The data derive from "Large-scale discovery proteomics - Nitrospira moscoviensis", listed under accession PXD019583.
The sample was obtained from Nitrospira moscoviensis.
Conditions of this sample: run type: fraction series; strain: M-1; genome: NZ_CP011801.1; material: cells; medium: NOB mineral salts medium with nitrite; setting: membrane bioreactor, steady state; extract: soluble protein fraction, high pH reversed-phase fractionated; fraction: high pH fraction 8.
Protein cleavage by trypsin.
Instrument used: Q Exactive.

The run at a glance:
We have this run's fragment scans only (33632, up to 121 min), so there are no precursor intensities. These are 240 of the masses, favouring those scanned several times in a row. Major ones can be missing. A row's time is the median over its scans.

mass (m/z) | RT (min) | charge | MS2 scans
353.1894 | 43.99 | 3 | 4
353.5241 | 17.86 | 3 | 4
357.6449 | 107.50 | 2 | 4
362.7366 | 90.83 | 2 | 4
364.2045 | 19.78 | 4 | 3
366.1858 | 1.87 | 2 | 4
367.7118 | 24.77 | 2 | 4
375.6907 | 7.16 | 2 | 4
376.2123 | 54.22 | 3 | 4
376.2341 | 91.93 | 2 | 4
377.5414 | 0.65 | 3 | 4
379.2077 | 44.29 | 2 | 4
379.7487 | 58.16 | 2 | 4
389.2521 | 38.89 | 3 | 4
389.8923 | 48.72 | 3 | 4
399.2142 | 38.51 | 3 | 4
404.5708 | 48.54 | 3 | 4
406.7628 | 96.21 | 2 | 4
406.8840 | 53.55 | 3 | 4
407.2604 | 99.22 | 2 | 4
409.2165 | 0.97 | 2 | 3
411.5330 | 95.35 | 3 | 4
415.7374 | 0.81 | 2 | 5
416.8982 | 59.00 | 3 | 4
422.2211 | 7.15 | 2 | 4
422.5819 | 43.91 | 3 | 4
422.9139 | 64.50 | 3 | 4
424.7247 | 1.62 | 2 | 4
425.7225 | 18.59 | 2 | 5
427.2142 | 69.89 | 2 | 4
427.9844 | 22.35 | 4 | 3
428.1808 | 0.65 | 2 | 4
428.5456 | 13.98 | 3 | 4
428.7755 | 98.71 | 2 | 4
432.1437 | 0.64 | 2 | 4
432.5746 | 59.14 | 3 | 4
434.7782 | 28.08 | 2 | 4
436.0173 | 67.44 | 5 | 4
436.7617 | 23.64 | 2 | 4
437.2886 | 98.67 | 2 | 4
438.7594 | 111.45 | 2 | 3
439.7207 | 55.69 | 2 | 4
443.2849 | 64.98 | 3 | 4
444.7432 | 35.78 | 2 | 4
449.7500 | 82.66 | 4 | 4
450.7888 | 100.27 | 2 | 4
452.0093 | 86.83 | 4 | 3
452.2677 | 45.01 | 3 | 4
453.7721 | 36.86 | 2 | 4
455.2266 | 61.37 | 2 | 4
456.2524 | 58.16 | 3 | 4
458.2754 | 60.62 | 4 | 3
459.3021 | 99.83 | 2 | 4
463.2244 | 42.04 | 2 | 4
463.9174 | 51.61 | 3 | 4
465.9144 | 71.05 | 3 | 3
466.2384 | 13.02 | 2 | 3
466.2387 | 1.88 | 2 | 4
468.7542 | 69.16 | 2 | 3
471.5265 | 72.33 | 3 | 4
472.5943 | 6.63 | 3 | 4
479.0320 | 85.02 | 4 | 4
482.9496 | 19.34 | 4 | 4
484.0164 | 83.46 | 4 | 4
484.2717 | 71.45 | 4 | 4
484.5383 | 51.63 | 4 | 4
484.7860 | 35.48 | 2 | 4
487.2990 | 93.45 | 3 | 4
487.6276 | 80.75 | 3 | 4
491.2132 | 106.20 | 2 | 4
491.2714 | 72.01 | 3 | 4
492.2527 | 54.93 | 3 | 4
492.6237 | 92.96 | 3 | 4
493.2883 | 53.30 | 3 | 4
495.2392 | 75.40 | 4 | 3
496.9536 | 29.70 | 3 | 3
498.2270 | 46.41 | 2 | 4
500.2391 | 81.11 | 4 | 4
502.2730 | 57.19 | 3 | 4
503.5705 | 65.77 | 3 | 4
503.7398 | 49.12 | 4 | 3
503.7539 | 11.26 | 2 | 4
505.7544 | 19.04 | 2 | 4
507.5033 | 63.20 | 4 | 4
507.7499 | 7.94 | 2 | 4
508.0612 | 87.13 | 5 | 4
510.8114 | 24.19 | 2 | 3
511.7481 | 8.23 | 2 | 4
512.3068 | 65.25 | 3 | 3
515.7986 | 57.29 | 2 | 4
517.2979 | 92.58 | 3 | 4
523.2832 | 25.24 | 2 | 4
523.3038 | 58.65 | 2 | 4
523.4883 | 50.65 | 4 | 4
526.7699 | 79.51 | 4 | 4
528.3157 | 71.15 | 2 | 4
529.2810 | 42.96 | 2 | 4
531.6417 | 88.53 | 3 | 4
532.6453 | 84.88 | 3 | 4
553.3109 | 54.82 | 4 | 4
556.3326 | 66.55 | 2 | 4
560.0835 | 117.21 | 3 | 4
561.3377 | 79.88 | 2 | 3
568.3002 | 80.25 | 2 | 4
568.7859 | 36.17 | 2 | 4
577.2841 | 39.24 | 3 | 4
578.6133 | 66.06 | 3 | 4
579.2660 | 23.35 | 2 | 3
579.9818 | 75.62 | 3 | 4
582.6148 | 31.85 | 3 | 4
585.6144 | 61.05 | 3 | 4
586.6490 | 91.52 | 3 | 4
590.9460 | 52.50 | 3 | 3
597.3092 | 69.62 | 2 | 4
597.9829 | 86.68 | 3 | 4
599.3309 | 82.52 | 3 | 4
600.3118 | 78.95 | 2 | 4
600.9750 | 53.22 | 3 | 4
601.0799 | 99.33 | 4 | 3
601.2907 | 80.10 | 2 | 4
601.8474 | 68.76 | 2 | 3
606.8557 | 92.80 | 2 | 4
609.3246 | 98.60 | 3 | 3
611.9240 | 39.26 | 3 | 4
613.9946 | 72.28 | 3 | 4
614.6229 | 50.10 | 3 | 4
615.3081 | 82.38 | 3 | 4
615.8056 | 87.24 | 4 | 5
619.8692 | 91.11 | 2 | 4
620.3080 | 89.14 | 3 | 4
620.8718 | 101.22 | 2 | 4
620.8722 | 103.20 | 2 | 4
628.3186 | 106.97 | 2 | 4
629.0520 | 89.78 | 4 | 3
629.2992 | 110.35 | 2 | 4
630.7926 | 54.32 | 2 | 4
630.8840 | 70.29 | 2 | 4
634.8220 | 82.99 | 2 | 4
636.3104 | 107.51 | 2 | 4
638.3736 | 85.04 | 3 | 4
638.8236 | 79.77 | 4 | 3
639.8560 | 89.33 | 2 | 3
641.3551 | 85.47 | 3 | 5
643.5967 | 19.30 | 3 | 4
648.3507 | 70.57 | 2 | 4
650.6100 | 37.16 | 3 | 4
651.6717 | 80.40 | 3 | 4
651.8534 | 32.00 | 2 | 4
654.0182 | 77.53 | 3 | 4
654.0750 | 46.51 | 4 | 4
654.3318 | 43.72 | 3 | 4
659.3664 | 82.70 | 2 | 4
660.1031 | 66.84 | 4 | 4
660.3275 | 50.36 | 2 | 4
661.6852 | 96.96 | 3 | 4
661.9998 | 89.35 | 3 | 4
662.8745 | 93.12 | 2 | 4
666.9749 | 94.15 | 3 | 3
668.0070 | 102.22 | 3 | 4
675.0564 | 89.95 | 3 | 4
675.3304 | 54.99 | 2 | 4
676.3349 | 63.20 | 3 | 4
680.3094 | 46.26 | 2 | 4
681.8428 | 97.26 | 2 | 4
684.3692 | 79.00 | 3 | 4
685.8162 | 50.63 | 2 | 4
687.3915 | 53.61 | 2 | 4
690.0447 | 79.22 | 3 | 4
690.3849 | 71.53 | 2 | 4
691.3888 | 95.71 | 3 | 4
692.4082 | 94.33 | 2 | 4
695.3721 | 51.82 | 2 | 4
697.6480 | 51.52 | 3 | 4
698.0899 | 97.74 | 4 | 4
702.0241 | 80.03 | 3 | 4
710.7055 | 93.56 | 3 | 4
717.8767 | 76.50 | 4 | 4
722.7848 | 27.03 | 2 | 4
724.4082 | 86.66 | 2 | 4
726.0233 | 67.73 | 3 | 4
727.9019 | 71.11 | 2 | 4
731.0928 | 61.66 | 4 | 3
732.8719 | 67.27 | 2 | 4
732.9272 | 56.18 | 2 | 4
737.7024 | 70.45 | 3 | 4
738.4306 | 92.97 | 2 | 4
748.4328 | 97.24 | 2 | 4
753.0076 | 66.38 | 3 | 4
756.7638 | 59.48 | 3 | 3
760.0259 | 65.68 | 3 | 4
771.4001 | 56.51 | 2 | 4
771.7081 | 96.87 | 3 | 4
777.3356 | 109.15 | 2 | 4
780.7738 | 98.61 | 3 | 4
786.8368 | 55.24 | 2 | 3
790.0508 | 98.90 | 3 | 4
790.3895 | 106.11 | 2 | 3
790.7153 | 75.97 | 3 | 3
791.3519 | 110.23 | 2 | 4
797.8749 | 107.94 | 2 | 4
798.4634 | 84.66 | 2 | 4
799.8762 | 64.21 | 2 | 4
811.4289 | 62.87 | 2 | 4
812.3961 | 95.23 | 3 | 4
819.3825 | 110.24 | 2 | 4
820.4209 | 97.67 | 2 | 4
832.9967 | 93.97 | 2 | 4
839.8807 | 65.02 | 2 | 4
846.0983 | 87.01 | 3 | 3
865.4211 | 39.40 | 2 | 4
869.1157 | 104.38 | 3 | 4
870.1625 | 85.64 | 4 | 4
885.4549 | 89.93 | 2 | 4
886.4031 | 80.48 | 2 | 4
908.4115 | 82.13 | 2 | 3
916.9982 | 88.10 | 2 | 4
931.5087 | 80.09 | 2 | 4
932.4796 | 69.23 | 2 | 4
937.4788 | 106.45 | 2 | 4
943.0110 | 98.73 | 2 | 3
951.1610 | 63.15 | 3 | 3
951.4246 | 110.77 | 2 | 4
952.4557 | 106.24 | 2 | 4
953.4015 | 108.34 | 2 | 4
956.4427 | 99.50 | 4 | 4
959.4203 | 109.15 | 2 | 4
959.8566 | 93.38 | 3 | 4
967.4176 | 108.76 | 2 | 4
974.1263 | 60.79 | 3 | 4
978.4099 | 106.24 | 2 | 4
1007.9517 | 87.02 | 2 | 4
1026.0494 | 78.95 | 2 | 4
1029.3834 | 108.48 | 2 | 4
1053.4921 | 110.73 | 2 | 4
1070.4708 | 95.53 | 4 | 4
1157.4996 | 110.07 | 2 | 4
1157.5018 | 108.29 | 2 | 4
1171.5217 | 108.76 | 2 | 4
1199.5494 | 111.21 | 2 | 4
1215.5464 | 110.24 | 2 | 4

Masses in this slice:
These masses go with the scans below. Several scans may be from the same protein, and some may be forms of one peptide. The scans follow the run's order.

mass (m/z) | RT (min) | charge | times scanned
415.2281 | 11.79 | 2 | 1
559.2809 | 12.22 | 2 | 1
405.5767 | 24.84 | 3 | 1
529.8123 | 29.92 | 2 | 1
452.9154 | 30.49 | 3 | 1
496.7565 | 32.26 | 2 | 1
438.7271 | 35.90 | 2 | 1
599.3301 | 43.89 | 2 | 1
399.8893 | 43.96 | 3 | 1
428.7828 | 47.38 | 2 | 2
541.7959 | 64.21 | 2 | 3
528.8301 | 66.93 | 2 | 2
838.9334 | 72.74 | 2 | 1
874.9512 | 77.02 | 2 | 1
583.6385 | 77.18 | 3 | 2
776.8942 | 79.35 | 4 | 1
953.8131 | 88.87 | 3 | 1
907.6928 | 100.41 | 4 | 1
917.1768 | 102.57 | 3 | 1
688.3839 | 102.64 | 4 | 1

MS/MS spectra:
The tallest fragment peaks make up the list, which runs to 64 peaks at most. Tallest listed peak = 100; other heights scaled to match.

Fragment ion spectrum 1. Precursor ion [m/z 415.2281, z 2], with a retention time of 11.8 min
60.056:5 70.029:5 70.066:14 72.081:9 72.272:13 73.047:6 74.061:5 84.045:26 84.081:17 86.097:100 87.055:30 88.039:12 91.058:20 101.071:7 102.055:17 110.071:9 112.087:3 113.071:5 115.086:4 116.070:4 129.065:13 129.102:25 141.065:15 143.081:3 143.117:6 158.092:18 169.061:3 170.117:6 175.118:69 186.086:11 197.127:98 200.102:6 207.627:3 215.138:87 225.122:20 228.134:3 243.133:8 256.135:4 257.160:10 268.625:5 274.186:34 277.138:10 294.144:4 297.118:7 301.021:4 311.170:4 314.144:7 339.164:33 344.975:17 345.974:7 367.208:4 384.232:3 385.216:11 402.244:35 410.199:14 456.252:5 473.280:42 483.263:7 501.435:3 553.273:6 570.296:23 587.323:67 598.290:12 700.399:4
Shortlist:
1) ELNAQVR | 0.99
Peaks accounted for:
60.056 5 unknown
70.029 5 unknown
70.066 14 unknown
72.081 9 V immonium
72.272 13 unknown
73.047 6 unknown
74.061 5 unknown
84.045 26 E-H2O immonium
84.081 17 unknown
86.097 100 L/I immonium
87.055 30 N immonium
88.039 12 unknown
91.058 20 unknown
101.071 7 Q immonium
102.055 17 a1
110.071 9 unknown
112.087 3 R-NH3 immonium
113.071 5 unknown
115.086 4 unknown
116.070 4 unknown
129.065 13 unknown
129.102 25 unknown
141.065 15 unknown
143.081 3 unknown
143.117 6 unknown
158.092 18 y1-NH3
169.061 3 unknown
170.117 6 unknown
175.118 69 y1
186.086 11 int NA
197.127 98 unknown
200.102 6 int AQ
207.627 3 unknown
215.138 87 a2
225.122 20 b2-H2O
228.134 3 int LN
243.133 8 b2
256.135 4 unknown
257.160 10 y2-NH3
268.625 5 unknown
274.186 34 y2
277.138 10 unknown
294.144 4 unknown
297.118 7 unknown
301.021 4 unknown
311.170 4 unknown
314.144 7 int NAQ
339.164 33 b3-H2O
344.975 17 unknown
345.974 7 unknown
367.208 4 unknown
384.232 3 y3-H2O
385.216 11 y3-NH3
402.244 35 y3
410.199 14 b4-H2O
456.252 5 y4-NH3
473.280 42 y4
483.263 7 unknown
501.435 3 unknown
553.273 6 unknown
570.296 23 y5-NH3
587.323 67 y5
598.290 12 unknown
700.399 4 y6

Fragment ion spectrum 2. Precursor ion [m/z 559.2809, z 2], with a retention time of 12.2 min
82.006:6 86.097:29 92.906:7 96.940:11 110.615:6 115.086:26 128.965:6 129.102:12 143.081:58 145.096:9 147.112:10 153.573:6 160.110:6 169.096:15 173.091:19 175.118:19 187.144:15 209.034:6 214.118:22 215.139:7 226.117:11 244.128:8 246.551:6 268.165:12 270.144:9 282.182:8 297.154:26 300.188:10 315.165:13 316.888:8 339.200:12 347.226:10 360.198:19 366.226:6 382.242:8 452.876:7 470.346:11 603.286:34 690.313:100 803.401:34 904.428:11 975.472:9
Shortlist:
1) AAATLSGGEGQR | 0.99
Peaks accounted for:
82.006 6 unknown
86.097 29 L/I immonium
92.906 7 unknown
96.940 11 unknown
110.615 6 unknown
115.086 26 a2
128.965 6 unknown
129.102 12 unknown
143.081 58 b2
145.096 9 int AT-CO
147.112 10 unknown
153.573 6 unknown
160.110 6 unknown
169.096 15 unknown
173.091 19 int AT
175.118 19 y1
187.144 15 int TL-CO
209.034 6 unknown
214.118 22 b3
215.139 7 int TL
226.117 11 int AAT-H2O
244.128 8 int AAT
246.551 6 unknown
268.165 12 unknown
270.144 9 unknown
282.182 8 unknown
297.154 26 b4-H2O
300.188 10 unknown
315.165 13 b4
316.888 8 unknown
339.200 12 unknown
347.226 10 unknown
360.198 19 y3
366.226 6 unknown
382.242 8 unknown
452.876 7 unknown
470.346 11 unknown
603.286 34 y6
690.313 100 y7
803.401 34 y8
904.428 11 unknown
975.472 9 y10

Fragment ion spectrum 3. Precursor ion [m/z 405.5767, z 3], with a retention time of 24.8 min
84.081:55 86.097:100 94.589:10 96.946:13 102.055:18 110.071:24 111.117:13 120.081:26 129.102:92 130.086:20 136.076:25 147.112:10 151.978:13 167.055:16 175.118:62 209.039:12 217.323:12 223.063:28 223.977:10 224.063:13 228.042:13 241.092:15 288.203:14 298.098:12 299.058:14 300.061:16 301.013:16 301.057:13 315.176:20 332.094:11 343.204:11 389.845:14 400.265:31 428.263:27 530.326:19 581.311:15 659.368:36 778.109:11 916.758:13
Shortlist:
1) RSALKEELLR | 0.99
Peaks accounted for:
84.081 55 K-NH3 immonium
86.097 100 L/I immonium
94.589 10 unknown
96.946 13 unknown
102.055 18 E immonium
110.071 24 unknown
111.117 13 unknown
120.081 26 unknown
129.102 92 unknown
130.086 20 unknown
136.076 25 unknown
147.112 10 unknown
151.978 13 unknown
167.055 16 unknown
175.118 62 y1
209.039 12 unknown
217.323 12 unknown
223.063 28 unknown
223.977 10 unknown
224.063 13 unknown
228.042 13 unknown
241.092 15 unknown
288.203 14 y2
298.098 12 unknown
299.058 14 unknown
300.061 16 unknown
301.013 16 unknown
301.057 13 unknown
315.176 20 b3
332.094 11 unknown
343.204 11 b6²⁺
389.845 14 unknown
400.265 31 a4
428.263 27 b4
530.326 19 y4
581.311 15 unknown
659.368 36 y5
778.109 11 unknown
916.758 13 unknown

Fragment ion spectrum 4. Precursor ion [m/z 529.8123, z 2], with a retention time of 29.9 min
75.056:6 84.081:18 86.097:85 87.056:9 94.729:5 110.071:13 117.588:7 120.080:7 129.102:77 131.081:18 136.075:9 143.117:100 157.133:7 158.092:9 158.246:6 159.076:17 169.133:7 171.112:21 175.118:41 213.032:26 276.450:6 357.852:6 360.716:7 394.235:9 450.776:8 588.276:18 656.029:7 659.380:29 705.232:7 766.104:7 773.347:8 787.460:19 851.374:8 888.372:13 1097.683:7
Relative to scan 3, this peptide measures about 156.10 Da lighter. Recurring here: scan 3's y1 and y5. Moved by the same mass: scan 3's b3 to 159.076 (b2 here).
Shortlist:
1) SALKEELLR | 0.98
Peaks accounted for:
75.056 6 unknown
84.081 18 K-NH3 immonium
86.097 85 L/I immonium
87.056 9 unknown
94.729 5 unknown
110.071 13 unknown
117.588 7 unknown
120.080 7 unknown
129.102 77 unknown
131.081 18 a2
136.075 9 unknown
143.117 100 unknown
157.133 7 unknown
158.092 9 y1-NH3
158.246 6 unknown
159.076 17 b2
169.133 7 unknown
171.112 21 unknown
175.118 41 y1
213.032 26 unknown
276.450 6 unknown
357.852 6 unknown
360.716 7 unknown
394.235 9 y6²⁺
450.776 8 y7²⁺
588.276 18 unknown
656.029 7 unknown
659.380 29 y5
705.232 7 unknown
766.104 7 unknown
773.347 8 unknown
787.460 19 y6
851.374 8 unknown
888.372 13 unknown
1097.683 7 unknown

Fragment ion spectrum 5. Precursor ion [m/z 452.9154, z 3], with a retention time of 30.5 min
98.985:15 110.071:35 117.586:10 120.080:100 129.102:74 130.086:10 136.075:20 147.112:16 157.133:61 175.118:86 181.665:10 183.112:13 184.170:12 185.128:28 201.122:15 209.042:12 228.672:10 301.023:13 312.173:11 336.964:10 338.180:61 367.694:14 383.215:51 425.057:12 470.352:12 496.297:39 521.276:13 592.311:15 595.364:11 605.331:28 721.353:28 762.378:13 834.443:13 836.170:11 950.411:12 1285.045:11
Shortlist:
1) FTDRELVIAHR | 0.99
Peaks accounted for:
98.985 15 unknown
110.071 35 H immonium
117.586 10 unknown
120.080 100 F immonium
129.102 74 unknown
130.086 10 unknown
136.075 20 unknown
147.112 16 unknown
157.133 61 int IA-CO
175.118 86 y1
181.665 10 unknown
183.112 13 unknown
184.170 12 unknown
185.128 28 int IA
201.122 15 unknown
209.042 12 unknown
228.672 10 unknown
301.023 13 unknown
312.173 11 y2
336.964 10 unknown
338.180 61 unknown
367.694 14 unknown
383.215 51 y3
425.057 12 unknown
470.352 12 unknown
496.297 39 y4
521.276 13 unknown
592.311 15 unknown
595.364 11 y5
605.331 28 y10²⁺
721.353 28 unknown
762.378 13 b6
834.443 13 unknown
836.170 11 unknown
950.411 12 unknown
1285.045 11 unknown

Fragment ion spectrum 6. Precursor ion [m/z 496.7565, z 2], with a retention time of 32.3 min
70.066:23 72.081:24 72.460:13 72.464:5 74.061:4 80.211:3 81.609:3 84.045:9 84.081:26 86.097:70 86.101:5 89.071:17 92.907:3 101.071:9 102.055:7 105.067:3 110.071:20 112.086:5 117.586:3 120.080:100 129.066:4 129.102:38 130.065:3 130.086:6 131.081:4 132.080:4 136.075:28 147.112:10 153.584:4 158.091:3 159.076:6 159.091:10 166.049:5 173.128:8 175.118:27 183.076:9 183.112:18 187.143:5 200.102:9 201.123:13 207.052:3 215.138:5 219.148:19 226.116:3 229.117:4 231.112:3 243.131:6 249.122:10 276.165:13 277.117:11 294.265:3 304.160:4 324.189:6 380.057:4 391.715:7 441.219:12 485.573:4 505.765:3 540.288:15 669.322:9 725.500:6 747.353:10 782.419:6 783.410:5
Shortlist:
1) [Gln->pyro-Glu]-QVLEVHER | 0.90
Peaks accounted for:
70.066 23 unknown
72.081 24 V immonium
72.460 13 unknown
72.464 5 unknown
74.061 4 unknown
80.211 3 unknown
81.609 3 unknown
84.045 9 a1
84.081 26 unknown
86.097 70 L/I immonium
86.101 5 unknown
89.071 17 unknown
92.907 3 unknown
101.071 9 Q immonium
102.055 7 E immonium
105.067 3 unknown
110.071 20 H immonium
112.086 5 R-NH3 immonium
117.586 3 unknown
120.080 100 unknown
129.066 4 unknown
129.102 38 unknown
130.065 3 unknown
130.086 6 unknown
131.081 4 unknown
132.080 4 unknown
136.075 28 unknown
147.112 10 unknown
153.584 4 unknown
158.091 3 y1-NH3
159.076 6 unknown
159.091 10 unknown
166.049 5 unknown
173.128 8 unknown
175.118 27 y1
183.076 9 unknown
183.112 18 a2
187.143 5 unknown
200.102 9 unknown
201.123 13 unknown
207.052 3 unknown
215.138 5 unknown
219.148 19 unknown
226.116 3 unknown
229.117 4 unknown
231.112 3 unknown
243.131 6 unknown
249.122 10 unknown
276.165 13 unknown
277.117 11 unknown
294.265 3 unknown
304.160 4 y2
324.189 6 b3
380.057 4 unknown
391.715 7 y6²⁺
441.219 12 y3
485.573 4 unknown
505.765 3 unknown
540.288 15 y4
669.322 9 y5
725.500 6 unknown
747.353 10 unknown
782.419 6 y6
783.410 5 unknown

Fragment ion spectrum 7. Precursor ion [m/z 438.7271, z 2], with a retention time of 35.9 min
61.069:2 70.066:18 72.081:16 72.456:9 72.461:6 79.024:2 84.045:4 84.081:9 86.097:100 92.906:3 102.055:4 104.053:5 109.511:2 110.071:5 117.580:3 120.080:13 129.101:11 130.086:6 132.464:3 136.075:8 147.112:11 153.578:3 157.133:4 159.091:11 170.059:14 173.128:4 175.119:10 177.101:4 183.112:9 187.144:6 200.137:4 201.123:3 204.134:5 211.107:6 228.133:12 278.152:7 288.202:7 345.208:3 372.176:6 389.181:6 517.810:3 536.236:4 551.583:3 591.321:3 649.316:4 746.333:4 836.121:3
Shortlist:
1) LNLEEMK | 0.98
Peaks accounted for:
61.069 2 unknown
70.066 18 unknown
72.081 16 unknown
72.456 9 unknown
72.461 6 unknown
79.024 2 unknown
84.045 4 E-H2O immonium
84.081 9 K-NH3 immonium
86.097 100 L/I immonium
92.906 3 unknown
102.055 4 E immonium
104.053 5 M immonium
109.511 2 unknown
110.071 5 unknown
117.580 3 unknown
120.080 13 unknown
129.101 11 y1-H2O
130.086 6 y1-NH3
132.464 3 unknown
136.075 8 unknown
147.112 11 y1
153.578 3 unknown
157.133 4 unknown
159.091 11 unknown
170.059 14 unknown
173.128 4 unknown
175.119 10 unknown
177.101 4 unknown
183.112 9 unknown
187.144 6 unknown
200.137 4 a2
201.123 3 unknown
204.134 5 unknown
211.107 6 b2-NH3
228.133 12 b2
278.152 7 y2
288.202 7 unknown
345.208 3 unknown
372.176 6 int LEE
389.181 6 y3-H2O
517.810 3 unknown
536.236 4 y4
551.583 3 unknown
591.321 3 unknown
649.316 4 y5
746.333 4 y6-NH3
836.121 3 unknown

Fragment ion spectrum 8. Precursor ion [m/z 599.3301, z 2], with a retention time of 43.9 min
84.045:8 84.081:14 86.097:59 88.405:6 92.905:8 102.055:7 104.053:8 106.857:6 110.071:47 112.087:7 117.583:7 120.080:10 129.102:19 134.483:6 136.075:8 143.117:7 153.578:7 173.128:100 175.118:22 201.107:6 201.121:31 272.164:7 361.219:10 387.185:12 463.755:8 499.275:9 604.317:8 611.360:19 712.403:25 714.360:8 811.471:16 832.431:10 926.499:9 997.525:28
Shortlist:
1) SIADVTHLSVR | 0.99
Peaks accounted for:
84.045 8 unknown
84.081 14 unknown
86.097 59 L/I immonium
88.405 6 unknown
92.905 8 unknown
102.055 7 unknown
104.053 8 unknown
106.857 6 unknown
110.071 47 H immonium
112.087 7 R-NH3 immonium
117.583 7 unknown
120.080 10 unknown
129.102 19 unknown
134.483 6 unknown
136.075 8 unknown
143.117 7 unknown
153.578 7 unknown
173.128 100 a2
175.118 22 y1
201.107 6 unknown
201.121 31 b2
272.164 7 b3
361.219 10 y3
387.185 12 b4
463.755 8 y8²⁺
499.275 9 y9²⁺
604.317 8 unknown
611.360 19 y5
712.403 25 y6
714.360 8 unknown
811.471 16 y7
832.431 10 unknown
926.499 9 y8
997.525 28 y9

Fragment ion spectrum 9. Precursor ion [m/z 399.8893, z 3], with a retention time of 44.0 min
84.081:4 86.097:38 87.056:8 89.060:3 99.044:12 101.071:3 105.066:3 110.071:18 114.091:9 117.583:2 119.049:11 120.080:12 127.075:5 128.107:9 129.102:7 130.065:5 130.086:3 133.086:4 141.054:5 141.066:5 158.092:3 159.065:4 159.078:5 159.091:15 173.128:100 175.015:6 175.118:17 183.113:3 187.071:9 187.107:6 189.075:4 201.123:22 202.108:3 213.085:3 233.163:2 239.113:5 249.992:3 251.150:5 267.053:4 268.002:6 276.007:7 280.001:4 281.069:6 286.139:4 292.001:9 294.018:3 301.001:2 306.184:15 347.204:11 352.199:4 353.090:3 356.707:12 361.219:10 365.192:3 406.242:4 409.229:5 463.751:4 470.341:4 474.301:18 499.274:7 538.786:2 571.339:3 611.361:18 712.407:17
Same neutral mass as scan 8, in a different charge state and at about the same time. Shared peaks include that scan's b2, y1, y3, y5, y6, y8²⁺ and y9²⁺.
Shortlist:
1) SIADVTHLSVR | 0.99
Peaks accounted for:
84.081 4 unknown
86.097 38 L/I immonium
87.056 8 unknown
89.060 3 unknown
99.044 12 unknown
101.071 3 unknown
105.066 3 unknown
110.071 18 H immonium
114.091 9 unknown
117.583 2 unknown
119.049 11 unknown
120.080 12 unknown
127.075 5 unknown
128.107 9 unknown
129.102 7 unknown
130.065 5 unknown
130.086 3 unknown
133.086 4 unknown
141.054 5 unknown
141.066 5 unknown
158.092 3 y1-NH3
159.065 4 unknown
159.078 5 unknown
159.091 15 unknown
173.128 100 a2
175.015 6 unknown
175.118 17 y1
183.113 3 b2-H2O
187.071 9 int AD
187.107 6 int SV
189.075 4 unknown
201.123 22 b2
202.108 3 unknown
213.085 3 unknown
233.163 2 unknown
239.113 5 int TH
249.992 3 unknown
251.150 5 int HL
267.053 4 unknown
268.002 6 unknown
276.007 7 unknown
280.001 4 unknown
281.069 6 unknown
286.139 4 int ADV
292.001 9 unknown
294.018 3 unknown
301.001 2 unknown
306.184 15 y5²⁺
347.204 11 unknown
352.199 4 int THL
353.090 3 unknown
356.707 12 y6²⁺
361.219 10 y3
365.192 3 unknown
406.242 4 y7²⁺
409.229 5 unknown
463.751 4 y8²⁺
470.341 4 unknown
474.301 18 y4
499.274 7 y9²⁺
538.786 2 unknown
571.339 3 unknown
611.361 18 y5
712.407 17 y6

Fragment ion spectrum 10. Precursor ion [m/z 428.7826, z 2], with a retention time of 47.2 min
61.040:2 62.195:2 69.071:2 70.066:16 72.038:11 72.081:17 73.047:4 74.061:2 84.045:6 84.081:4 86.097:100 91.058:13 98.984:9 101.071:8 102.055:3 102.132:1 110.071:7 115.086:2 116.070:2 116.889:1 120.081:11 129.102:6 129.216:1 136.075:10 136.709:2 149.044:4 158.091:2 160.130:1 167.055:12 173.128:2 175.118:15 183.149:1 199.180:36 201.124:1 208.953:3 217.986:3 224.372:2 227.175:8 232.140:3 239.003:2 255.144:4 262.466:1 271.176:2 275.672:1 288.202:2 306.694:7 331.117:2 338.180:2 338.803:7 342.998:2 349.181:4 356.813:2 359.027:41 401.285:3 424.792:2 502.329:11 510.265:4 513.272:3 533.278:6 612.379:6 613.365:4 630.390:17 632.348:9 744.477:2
Shortlist:
1) LLQTLLR | 0.99
Peaks accounted for:
61.040 2 unknown
62.195 2 unknown
69.071 2 unknown
70.066 16 unknown
72.038 11 unknown
72.081 17 unknown
73.047 4 unknown
74.061 2 T immonium
84.045 6 Q-NH3 immonium
84.081 4 unknown
86.097 100 L/I immonium
91.058 13 unknown
98.984 9 unknown
101.071 8 Q immonium
102.055 3 unknown
102.132 1 unknown
110.071 7 unknown
115.086 2 unknown
116.070 2 unknown
116.889 1 unknown
120.081 11 unknown
129.102 6 unknown
129.216 1 unknown
136.075 10 unknown
136.709 2 unknown
149.044 4 unknown
158.091 2 y1-NH3
160.130 1 unknown
167.055 12 unknown
173.128 2 unknown
175.118 15 y1
183.149 1 unknown
199.180 36 a2
201.124 1 unknown
208.953 3 unknown
217.986 3 unknown
224.372 2 unknown
227.175 8 b2
232.140 3 unknown
239.003 2 unknown
255.144 4 unknown
262.466 1 unknown
271.176 2 y2-NH3
275.672 1 unknown
288.202 2 y2
306.694 7 y5-H2O²⁺
331.117 2 unknown
338.180 2 unknown
338.803 7 unknown
342.998 2 unknown
349.181 4 unknown
356.813 2 unknown
359.027 41 unknown
401.285 3 y3
424.792 2 unknown
502.329 11 y4
510.265 4 unknown
513.272 3 unknown
533.278 6 unknown
612.379 6 y5-H2O
613.365 4 y5-NH3
630.390 17 y5
632.348 9 unknown
744.477 2 unknown

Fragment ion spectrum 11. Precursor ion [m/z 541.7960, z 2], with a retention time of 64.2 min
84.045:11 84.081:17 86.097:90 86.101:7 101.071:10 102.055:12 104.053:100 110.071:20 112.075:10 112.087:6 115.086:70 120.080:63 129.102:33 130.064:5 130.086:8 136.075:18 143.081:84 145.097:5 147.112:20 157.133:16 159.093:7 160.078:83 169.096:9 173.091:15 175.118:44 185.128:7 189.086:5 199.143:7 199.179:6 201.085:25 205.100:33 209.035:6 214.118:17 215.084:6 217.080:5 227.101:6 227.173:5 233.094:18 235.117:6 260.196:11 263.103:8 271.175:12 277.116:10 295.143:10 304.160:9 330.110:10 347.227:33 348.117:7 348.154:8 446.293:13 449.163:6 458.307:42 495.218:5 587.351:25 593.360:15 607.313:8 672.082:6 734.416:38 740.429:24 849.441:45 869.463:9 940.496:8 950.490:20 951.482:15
Shortlist:
1) AAAEFFVSLK | 0.99
Peaks accounted for:
84.045 11 E-H2O immonium
84.081 17 K-NH3 immonium
86.097 90 L/I immonium
86.101 7 unknown
101.071 10 unknown
102.055 12 E immonium
104.053 100 unknown
110.071 20 unknown
112.075 10 unknown
112.087 6 unknown
115.086 70 a2
120.080 63 F immonium
129.102 33 y1-H2O
130.064 5 unknown
130.086 8 y1-NH3
136.075 18 unknown
143.081 84 b2
145.097 5 unknown
147.112 20 y1
157.133 16 unknown
159.093 7 unknown
160.078 83 unknown
169.096 9 unknown
173.091 15 unknown
175.118 44 unknown
185.128 7 unknown
189.086 5 unknown
199.143 7 unknown
199.179 6 unknown
201.085 25 unknown
205.100 33 unknown
209.035 6 unknown
214.118 17 b3
215.084 6 unknown
217.080 5 unknown
227.101 6 unknown
227.173 5 unknown
233.094 18 unknown
235.117 6 unknown
260.196 11 y2
263.103 8 unknown
271.175 12 unknown
277.116 10 unknown
295.143 10 unknown
304.160 9 unknown
330.110 10 unknown
347.227 33 y3
348.117 7 unknown
348.154 8 int AEF
446.293 13 y4
449.163 6 unknown
458.307 42 unknown
495.218 5 int AEFF
587.351 25 unknown
593.360 15 y5
607.313 8 unknown
672.082 6 unknown
734.416 38 unknown
740.429 24 y6
849.441 45 unknown
869.463 9 y7
940.496 8 y8
950.490 20 unknown
951.482 15 unknown
Another precursor seems to contribute: MTDFEGLIR (2+), giving y1 175.118, b2 233.094, y4 458.307, y5 587.351, y6 734.416, y7 849.441, y8 950.490

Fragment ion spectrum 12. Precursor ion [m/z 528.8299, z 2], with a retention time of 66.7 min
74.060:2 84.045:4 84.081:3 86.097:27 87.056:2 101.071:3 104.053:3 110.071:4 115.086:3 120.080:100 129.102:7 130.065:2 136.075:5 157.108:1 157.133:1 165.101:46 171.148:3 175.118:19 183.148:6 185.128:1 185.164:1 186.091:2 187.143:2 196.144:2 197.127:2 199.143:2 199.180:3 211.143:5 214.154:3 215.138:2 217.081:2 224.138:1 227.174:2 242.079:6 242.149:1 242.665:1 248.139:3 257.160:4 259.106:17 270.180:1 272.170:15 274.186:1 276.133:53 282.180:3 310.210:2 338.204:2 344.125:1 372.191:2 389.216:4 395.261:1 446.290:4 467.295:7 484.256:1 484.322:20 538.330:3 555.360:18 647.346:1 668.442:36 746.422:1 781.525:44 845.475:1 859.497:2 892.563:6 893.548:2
Shortlist:
1) FQILAPIVR | 0.99
Peaks accounted for:
74.060 2 unknown
84.045 4 Q-NH3 immonium
84.081 3 unknown
86.097 27 L/I immonium
87.056 2 unknown
101.071 3 Q immonium
104.053 3 unknown
110.071 4 unknown
115.086 3 unknown
120.080 100 F immonium
129.102 7 unknown
130.065 2 unknown
136.075 5 unknown
157.108 1 y1-H2O
157.133 1 int LA-CO
165.101 46 unknown
171.148 3 unknown
175.118 19 y1
183.148 6 int PI-CO
185.128 1 int LA
185.164 1 unknown
186.091 2 unknown
187.143 2 unknown
196.144 2 unknown
197.127 2 unknown
199.143 2 unknown
199.180 3 int IL-CO
211.143 5 int PI
214.154 3 int QI-CO
215.138 2 unknown
217.081 2 unknown
224.138 1 unknown
227.174 2 int IL
242.079 6 unknown
242.149 1 int QI
242.665 1 y4²⁺
248.139 3 a2
257.160 4 y2-NH3
259.106 17 b2-NH3
270.180 1 unknown
272.170 15 unknown
274.186 1 y2
276.133 53 b2
282.180 3 int LAP
310.210 2 int PIV
338.204 2 unknown
344.125 1 unknown
372.191 2 b3-NH3
389.216 4 b3
395.261 1 int ILAP
446.290 4 unknown
467.295 7 y4-NH3
484.256 1 unknown
484.322 20 y4
538.330 3 y5-NH3
555.360 18 y5
647.346 1 unknown
668.442 36 y6
746.422 1 unknown
781.525 44 y7
845.475 1 unknown
859.497 2 unknown
892.563 6 y8-NH3
893.548 2 unknown

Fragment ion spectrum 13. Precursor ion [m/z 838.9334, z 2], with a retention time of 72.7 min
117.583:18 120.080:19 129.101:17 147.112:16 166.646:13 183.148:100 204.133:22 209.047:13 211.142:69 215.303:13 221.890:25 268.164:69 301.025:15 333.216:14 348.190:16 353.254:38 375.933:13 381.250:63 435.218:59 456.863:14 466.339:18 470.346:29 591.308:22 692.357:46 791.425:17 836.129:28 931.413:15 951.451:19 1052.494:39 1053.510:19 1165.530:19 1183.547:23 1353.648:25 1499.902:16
Shortlist:
1) IPLGLMTC[Carbamidomethyl]VTGVSGSGK | 0.99
Peaks accounted for:
117.583 18 unknown
120.080 19 unknown
129.101 17 y1-H2O
147.112 16 y1
166.646 13 unknown
183.148 100 a2
204.133 22 y2
209.047 13 unknown
211.142 69 b2
215.303 13 unknown
221.890 25 unknown
268.164 69 int PLG
301.025 15 unknown
333.216 14 unknown
348.190 16 y4
353.254 38 a4
375.933 13 unknown
381.250 63 b4
435.218 59 y5
456.863 14 unknown
466.339 18 unknown
470.346 29 unknown
591.308 22 y7
692.357 46 y8
791.425 17 y9
836.129 28 unknown
931.413 15 unknown
951.451 19 y10
1052.494 39 y11
1053.510 19 unknown
1165.530 19 y12-H2O
1183.547 23 y12
1353.648 25 y14
1499.902 16 unknown

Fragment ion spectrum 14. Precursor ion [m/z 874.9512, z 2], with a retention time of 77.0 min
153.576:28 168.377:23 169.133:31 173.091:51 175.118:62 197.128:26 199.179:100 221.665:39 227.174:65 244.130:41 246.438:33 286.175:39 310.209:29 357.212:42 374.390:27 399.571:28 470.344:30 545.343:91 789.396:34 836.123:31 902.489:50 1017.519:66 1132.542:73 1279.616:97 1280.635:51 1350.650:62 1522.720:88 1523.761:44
Shortlist:
1) ILTAAFDDLEDKIER | 0.99
Peaks accounted for:
153.576 28 unknown
168.377 23 unknown
169.133 31 unknown
173.091 51 int TA
175.118 62 y1
197.128 26 unknown
199.179 100 a2
221.665 39 unknown
227.174 65 b2
244.130 41 int DK
246.438 33 unknown
286.175 39 int LTA
310.209 29 b3-H2O
357.212 42 int DKI
374.390 27 unknown
399.571 28 unknown
470.344 30 unknown
545.343 91 y4
789.396 34 y6
836.123 31 unknown
902.489 50 y7
1017.519 66 y8
1132.542 73 y9
1279.616 97 y10
1280.635 51 unknown
1350.650 62 y11
1522.720 88 y13
1523.761 44 unknown

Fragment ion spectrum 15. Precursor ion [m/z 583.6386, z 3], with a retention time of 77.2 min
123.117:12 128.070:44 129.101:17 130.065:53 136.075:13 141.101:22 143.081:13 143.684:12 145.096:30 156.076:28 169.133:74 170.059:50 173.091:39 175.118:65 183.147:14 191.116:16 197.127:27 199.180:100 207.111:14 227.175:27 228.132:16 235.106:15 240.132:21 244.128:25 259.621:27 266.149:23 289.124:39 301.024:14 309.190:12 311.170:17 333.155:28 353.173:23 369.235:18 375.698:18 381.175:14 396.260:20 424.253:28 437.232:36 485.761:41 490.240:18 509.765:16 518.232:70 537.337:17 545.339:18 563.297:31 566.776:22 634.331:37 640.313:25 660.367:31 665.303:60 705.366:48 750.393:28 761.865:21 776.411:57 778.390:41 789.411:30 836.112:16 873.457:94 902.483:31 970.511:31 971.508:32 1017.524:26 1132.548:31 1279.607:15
The same neutral mass as scan 14, at another charge and at about the same time. Recurring here: scan 14's b2, y1, y4, y6, y7, y8, y9 and y10.
Shortlist:
1) ILTAAFDDLEDKIER | 0.99
Peaks accounted for:
123.117 12 unknown
128.070 44 unknown
129.101 17 unknown
130.065 53 unknown
136.075 13 unknown
141.101 22 unknown
143.081 13 unknown
143.684 12 unknown
145.096 30 unknown
156.076 28 unknown
169.133 74 unknown
170.059 50 unknown
173.091 39 unknown
175.118 65 y1
183.147 14 unknown
191.116 16 unknown
197.127 27 unknown
199.180 100 a2
207.111 14 unknown
227.175 27 b2
228.132 16 unknown
235.106 15 unknown
240.132 21 unknown
244.128 25 int TAA
259.621 27 unknown
266.149 23 unknown
289.124 39 unknown
301.024 14 unknown
309.190 12 unknown
311.170 17 unknown
333.155 28 unknown
353.173 23 unknown
369.235 18 unknown
375.698 18 unknown
381.175 14 unknown
396.260 20 unknown
424.253 28 unknown
437.232 36 unknown
485.761 41 unknown
490.240 18 unknown
509.765 16 unknown
518.232 70 unknown
537.337 17 unknown
545.339 18 y4
563.297 31 unknown
566.776 22 y9²⁺
634.331 37 unknown
640.313 25 y10²⁺
660.367 31 y5
665.303 60 unknown
705.366 48 unknown
750.393 28 unknown
761.865 21 y13²⁺
776.411 57 unknown
778.390 41 unknown
789.411 30 y6
836.112 16 unknown
873.457 94 unknown
902.483 31 y7
970.511 31 unknown
971.508 32 unknown
1017.524 26 y8
1132.548 31 y9
1279.607 15 y10

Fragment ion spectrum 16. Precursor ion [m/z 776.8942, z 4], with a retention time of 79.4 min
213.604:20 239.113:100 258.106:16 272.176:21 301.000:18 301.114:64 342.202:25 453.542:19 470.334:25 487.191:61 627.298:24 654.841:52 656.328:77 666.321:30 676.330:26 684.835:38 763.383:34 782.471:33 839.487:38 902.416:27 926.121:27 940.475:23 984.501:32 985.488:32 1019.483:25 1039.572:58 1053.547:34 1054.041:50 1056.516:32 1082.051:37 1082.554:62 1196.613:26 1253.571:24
Shortlist:
1) NADWIIDLGPEGGDRGGEIVAEGPPKEIAK with an M+1 precursor | 0.60
Peaks accounted for:
213.604 20 unknown
239.113 100 unknown
258.106 16 int AEG
272.176 21 unknown
301.000 18 unknown
301.114 64 b3
342.202 25 int IID
453.542 19 unknown
470.334 25 unknown
487.191 61 b4
627.298 24 unknown
654.841 52 unknown
656.328 77 unknown
666.321 30 unknown
676.330 26 unknown
684.835 38 unknown
763.383 34 unknown
782.471 33 y7
839.487 38 y8
902.416 27 unknown
926.121 27 unknown
940.475 23 unknown
984.501 32 unknown
985.488 32 unknown
1019.483 25 unknown
1039.572 58 y10
1053.547 34 y21²⁺
1054.041 50 y21²⁺ M+1
1056.516 32 unknown
1082.051 37 y22²⁺
1082.554 62 y22²⁺ M+1
1196.613 26 unknown
1253.571 24 unknown

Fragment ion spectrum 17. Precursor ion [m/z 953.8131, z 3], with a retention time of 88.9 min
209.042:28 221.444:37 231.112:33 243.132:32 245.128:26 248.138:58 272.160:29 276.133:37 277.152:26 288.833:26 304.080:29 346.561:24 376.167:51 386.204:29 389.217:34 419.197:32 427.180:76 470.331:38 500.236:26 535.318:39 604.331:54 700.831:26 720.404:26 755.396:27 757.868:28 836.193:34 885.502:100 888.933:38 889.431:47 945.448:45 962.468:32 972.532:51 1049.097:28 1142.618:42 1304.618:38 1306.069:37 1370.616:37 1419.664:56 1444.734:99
Shortlist:
1) QFLEQMGKPDVDSIEGLSPAISIEQK | 0.60
Peaks accounted for:
209.042 28 unknown
221.444 37 unknown
231.112 33 unknown
243.132 32 unknown
245.128 26 unknown
248.138 58 a2
272.160 29 int AIS
276.133 37 b2
277.152 26 unknown
288.833 26 unknown
304.080 29 unknown
346.561 24 unknown
376.167 51 unknown
386.204 29 y3-H2O
389.217 34 b3
419.197 32 unknown
427.180 76 int PDVD
470.331 38 unknown
500.236 26 unknown
535.318 39 unknown
604.331 54 y5
700.831 26 unknown
720.404 26 unknown
755.396 27 unknown
757.868 28 unknown
836.193 34 unknown
885.502 100 y8
888.933 38 unknown
889.431 47 unknown
945.448 45 b8-NH3
962.468 32 b8
972.532 51 y9
1049.097 28 unknown
1142.618 42 unknown
1304.618 38 unknown
1306.069 37 unknown
1370.616 37 unknown
1419.664 56 unknown
1444.734 99 unknown

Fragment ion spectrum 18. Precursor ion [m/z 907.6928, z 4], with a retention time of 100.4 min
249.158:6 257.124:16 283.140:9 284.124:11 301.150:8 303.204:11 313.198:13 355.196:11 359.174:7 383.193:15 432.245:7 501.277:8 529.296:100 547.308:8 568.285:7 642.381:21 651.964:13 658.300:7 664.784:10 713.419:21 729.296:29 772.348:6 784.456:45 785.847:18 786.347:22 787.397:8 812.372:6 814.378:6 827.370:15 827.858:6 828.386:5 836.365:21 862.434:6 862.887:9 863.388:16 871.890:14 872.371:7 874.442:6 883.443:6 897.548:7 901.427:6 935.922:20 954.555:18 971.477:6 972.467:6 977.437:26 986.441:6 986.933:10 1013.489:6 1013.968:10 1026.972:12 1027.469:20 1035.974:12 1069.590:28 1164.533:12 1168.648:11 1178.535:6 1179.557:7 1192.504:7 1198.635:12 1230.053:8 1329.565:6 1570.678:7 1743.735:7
Shortlist:
1) VGRPHC[Carbamidomethyl]FQC[Carbamidomethyl]GEEITAQTVQQMVDGIAALPEGVK with an M+2 precursor | 0.65
2) VGRPHC[Carbamidomethyl]FQC[Carbamidomethyl]GEEITAQTVQ[Deamidated]QMVDGIAALPEGVK with an M+1 precursor | 0.15
3) VGRPHC[Carbamidomethyl]FQC[Carbamidomethyl]GEEITAQTVQQ[Deamidated]MVDGIAALPEGVK with an M+1 precursor | 0.15
The 1 Da shift has two readings: isotope or deamidation.
Peaks accounted for (first sequence):
249.158 6 unknown
257.124 16 int QQ
283.140 9 int TAQ-H2O
284.124 11 int PEG
301.150 8 int TAQ
303.204 11 y3
313.198 13 b3
355.196 11 unknown
359.174 7 int QMV
383.193 15 int PEGV
432.245 7 y4
501.277 8 unknown
529.296 100 y5
547.308 8 b5
568.285 7 unknown
642.381 21 y6
651.964 13 unknown
658.300 7 unknown
664.784 10 b11²⁺
713.419 21 y7
729.296 29 b12²⁺
772.348 6 unknown
784.456 45 y8
785.847 18 b13²⁺
786.347 22 b13²⁺ M+1
787.397 8 unknown
812.372 6 unknown
814.378 6 unknown
827.370 15 b14-H2O²⁺
827.858 6 b14-NH3²⁺
828.386 5 unknown
836.365 21 b14²⁺
862.434 6 unknown
862.887 9 b15-H2O²⁺
863.388 16 b15-NH3²⁺
871.890 14 b15²⁺
872.371 7 unknown
874.442 6 unknown
883.443 6 unknown
897.548 7 y9
901.427 6 unknown
935.922 20 b16²⁺
954.555 18 y10
971.477 6 unknown
972.467 6 unknown
977.437 26 b17-H2O²⁺
986.441 6 b17²⁺
986.933 10 unknown
1013.489 6 unknown
1013.968 10 unknown
1026.972 12 b18-H2O²⁺
1027.469 20 b18-NH3²⁺
1035.974 12 b18²⁺
1069.590 28 y11
1164.533 12 unknown
1168.648 11 y12
1178.535 6 unknown
1179.557 7 unknown
1192.504 7 unknown
1198.635 12 unknown
1230.053 8 unknown
1329.565 6 unknown
1570.678 7 b13
1743.735 7 unknown

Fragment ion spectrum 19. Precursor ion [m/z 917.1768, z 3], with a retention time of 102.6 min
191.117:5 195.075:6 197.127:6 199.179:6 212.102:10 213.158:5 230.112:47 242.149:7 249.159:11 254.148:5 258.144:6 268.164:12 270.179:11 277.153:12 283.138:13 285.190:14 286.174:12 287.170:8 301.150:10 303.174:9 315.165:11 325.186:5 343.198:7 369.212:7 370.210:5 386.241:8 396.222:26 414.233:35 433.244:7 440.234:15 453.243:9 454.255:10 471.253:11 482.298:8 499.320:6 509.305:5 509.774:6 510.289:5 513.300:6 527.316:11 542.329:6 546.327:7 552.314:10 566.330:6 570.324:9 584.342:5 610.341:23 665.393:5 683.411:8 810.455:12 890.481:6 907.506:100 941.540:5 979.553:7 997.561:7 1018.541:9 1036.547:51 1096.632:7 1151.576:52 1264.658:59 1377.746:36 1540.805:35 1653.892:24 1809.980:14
Shortlist:
1) LATQIGSGLVGVLYILDEPSIGLHQR | 0.99
Peaks accounted for:
191.117 5 unknown
195.075 6 unknown
197.127 6 unknown
199.179 6 unknown
212.102 10 int TQ-H2O
213.158 5 int LV
230.112 47 int TQ
242.149 7 int QI
249.159 11 int LY-CO
254.148 5 unknown
258.144 6 int IGS
268.164 12 b3-H2O
270.179 11 int GLV
277.153 12 int LY
283.138 13 int ATQ-H2O
285.190 14 unknown
286.174 12 b3
287.170 8 unknown
301.150 10 int ATQ
303.174 9 y2
315.165 11 int IGSG
325.186 5 int TQI-H2O
343.198 7 int TQI
369.212 7 unknown
370.210 5 unknown
386.241 8 unknown
396.222 26 b4-H2O
414.233 35 b4
433.244 7 int GVLY
440.234 15 y3
453.243 9 unknown
454.255 10 y8²⁺
471.253 11 unknown
482.298 8 unknown
499.320 6 a5
509.305 5 b5-H2O
509.774 6 y9-H2O²⁺
510.289 5 b5-NH3
513.300 6 unknown
527.316 11 b5
542.329 6 unknown
546.327 7 unknown
552.314 10 unknown
566.330 6 b6-H2O
570.324 9 unknown
584.342 5 b6
610.341 23 y5
665.393 5 unknown
683.411 8 unknown
810.455 12 y7
890.481 6 y8-NH3
907.506 100 y8
941.540 5 unknown
979.553 7 b11-H2O
997.561 7 b11
1018.541 9 y9-H2O
1036.547 51 y9
1096.632 7 b12
1151.576 52 y10
1264.658 59 y11
1377.746 36 y12
1540.805 35 y13
1653.892 24 y14
1809.980 14 y16

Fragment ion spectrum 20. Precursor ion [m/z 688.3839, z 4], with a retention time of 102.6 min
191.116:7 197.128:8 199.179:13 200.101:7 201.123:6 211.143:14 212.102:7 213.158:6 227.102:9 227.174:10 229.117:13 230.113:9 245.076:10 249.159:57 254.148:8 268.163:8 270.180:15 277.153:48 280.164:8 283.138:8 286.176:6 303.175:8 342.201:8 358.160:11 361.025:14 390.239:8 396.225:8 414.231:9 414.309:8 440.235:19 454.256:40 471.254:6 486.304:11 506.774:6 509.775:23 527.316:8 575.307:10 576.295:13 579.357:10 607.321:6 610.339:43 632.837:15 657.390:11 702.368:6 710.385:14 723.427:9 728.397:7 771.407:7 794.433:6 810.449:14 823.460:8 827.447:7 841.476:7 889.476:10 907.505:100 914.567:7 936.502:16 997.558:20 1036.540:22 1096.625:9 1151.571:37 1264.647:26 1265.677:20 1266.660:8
Shortlist:
1) LATQIGSGLVGVLYILDEPSIGLHQR with an M+1 precursor | 0.99
Peaks accounted for:
191.116 7 unknown
197.128 8 unknown
199.179 13 int IL-CO
200.101 7 unknown
201.123 6 int SI
211.143 14 unknown
212.102 7 int TQ-H2O
213.158 6 int LV
227.102 9 int EP
227.174 10 int IL
229.117 13 int LD
230.113 9 int TQ
245.076 10 int DE
249.159 57 int LY-CO
254.148 8 unknown
268.163 8 b3-H2O
270.180 15 int GLV
277.153 48 int LY
280.164 8 unknown
283.138 8 unknown
286.176 6 b3
303.175 8 y2
342.201 8 int ILD
358.160 11 int LDE
361.025 14 unknown
390.239 8 int LYI
396.225 8 b4-H2O
414.231 9 b4
414.309 8 unknown
440.235 19 y3
454.256 40 y8²⁺
471.254 6 unknown
486.304 11 unknown
506.774 6 unknown
509.775 23 y9-H2O²⁺
527.316 8 b5
575.307 10 unknown
576.295 13 y10²⁺
579.357 10 unknown
607.321 6 unknown
610.339 43 y5
632.837 15 y11²⁺
657.390 11 unknown
702.368 6 unknown
710.385 14 b8-H2O
723.427 9 y6
728.397 7 b8
771.407 7 unknown
794.433 6 unknown
810.449 14 y7
823.460 8 b9-H2O
827.447 7 y14²⁺
841.476 7 b9
889.476 10 unknown
907.505 100 y8
914.567 7 unknown
936.502 16 unknown
997.558 20 b11
1036.540 22 y9
1096.625 9 b12
1151.571 37 y10
1264.647 26 y11
1265.677 20 unknown
1266.660 8 unknown

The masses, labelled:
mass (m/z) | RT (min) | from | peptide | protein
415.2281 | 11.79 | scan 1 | ELNAQVR | Lipoprotein (A0A0K2GG27)
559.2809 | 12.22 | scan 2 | AAATLSGGEGQR | uvrA
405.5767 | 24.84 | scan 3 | RSALKEELLR | CHASE3 domain-containing protein (A0A0K2GJ01)
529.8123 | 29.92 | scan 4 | SALKEELLR | CHASE3 domain-containing protein (A0A0K2GJ01)
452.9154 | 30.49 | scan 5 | FTDRELVIAHR | uvrA
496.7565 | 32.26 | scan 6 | [Gln->pyro-Glu]-QVLEVHER | CHASE3 domain-containing protein (A0A0K2GJ01)
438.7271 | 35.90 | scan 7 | LNLEEMK | Lipoprotein (A0A0K2GG27)
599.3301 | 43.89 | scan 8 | SIADVTHLSVR | uvrA
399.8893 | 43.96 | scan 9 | SIADVTHLSVR | uvrA
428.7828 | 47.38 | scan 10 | LLQTLLR | uvrA
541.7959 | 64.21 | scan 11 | AAAEFFVSLK | uvrA
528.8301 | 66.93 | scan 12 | FQILAPIVR | uvrA
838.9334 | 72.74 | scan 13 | IPLGLMTC[Carbamidomethyl]VTGVSGSGK | uvrA
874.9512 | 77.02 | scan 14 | ILTAAFDDLEDKIER | CHASE3 domain-containing protein (A0A0K2GJ01)
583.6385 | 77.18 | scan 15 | ILTAAFDDLEDKIER | CHASE3 domain-containing protein (A0A0K2GJ01)
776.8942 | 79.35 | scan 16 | NADWIIDLGPEGGDRGGEIVAEGPPKEIAK with an M+1 precursor (uncertain) | uvrA, if the peptide is right
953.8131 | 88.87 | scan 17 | QFLEQMGKPDVDSIEGLSPAISIEQK (uncertain) | uvrA, if the peptide is right
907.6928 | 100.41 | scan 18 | VGRPHC[Carbamidomethyl]FQC[Carbamidomethyl]GEEITAQTVQQMVDGIAALPEGVK with an M+2 precursor (uncertain) | uvrA
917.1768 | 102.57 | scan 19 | LATQIGSGLVGVLYILDEPSIGLHQR | uvrA
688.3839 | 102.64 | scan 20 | LATQIGSGLVGVLYILDEPSIGLHQR with an M+1 precursor | uvrA

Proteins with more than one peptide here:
- Scans 1 and 7: 2 peptides of Lipoprotein (NITMOv2_3178, A0A0K2GG27). These scans cover residues 144-150 and 158-164 of its 188 residues.
- Scans 2, 5, 8, 9, 10, 11, 12, 13, 18, 19 and 20: 9 peptides of UvrABC system protein A (uvrA, A0A0K2G7P1). These scans cover residues 116-157, 324-355, 380-391, 394-419, 424-430 and 525-541 of its 836 residues. Scans 16 and 17 may belong here too.
- Scans 3, 4, 6, 14 and 15: 4 peptides of CHASE3 domain-containing protein (NITMOv2_4532, A0A0K2GJ01). These scans cover residues 38-55 and 154-168 of its 213 residues.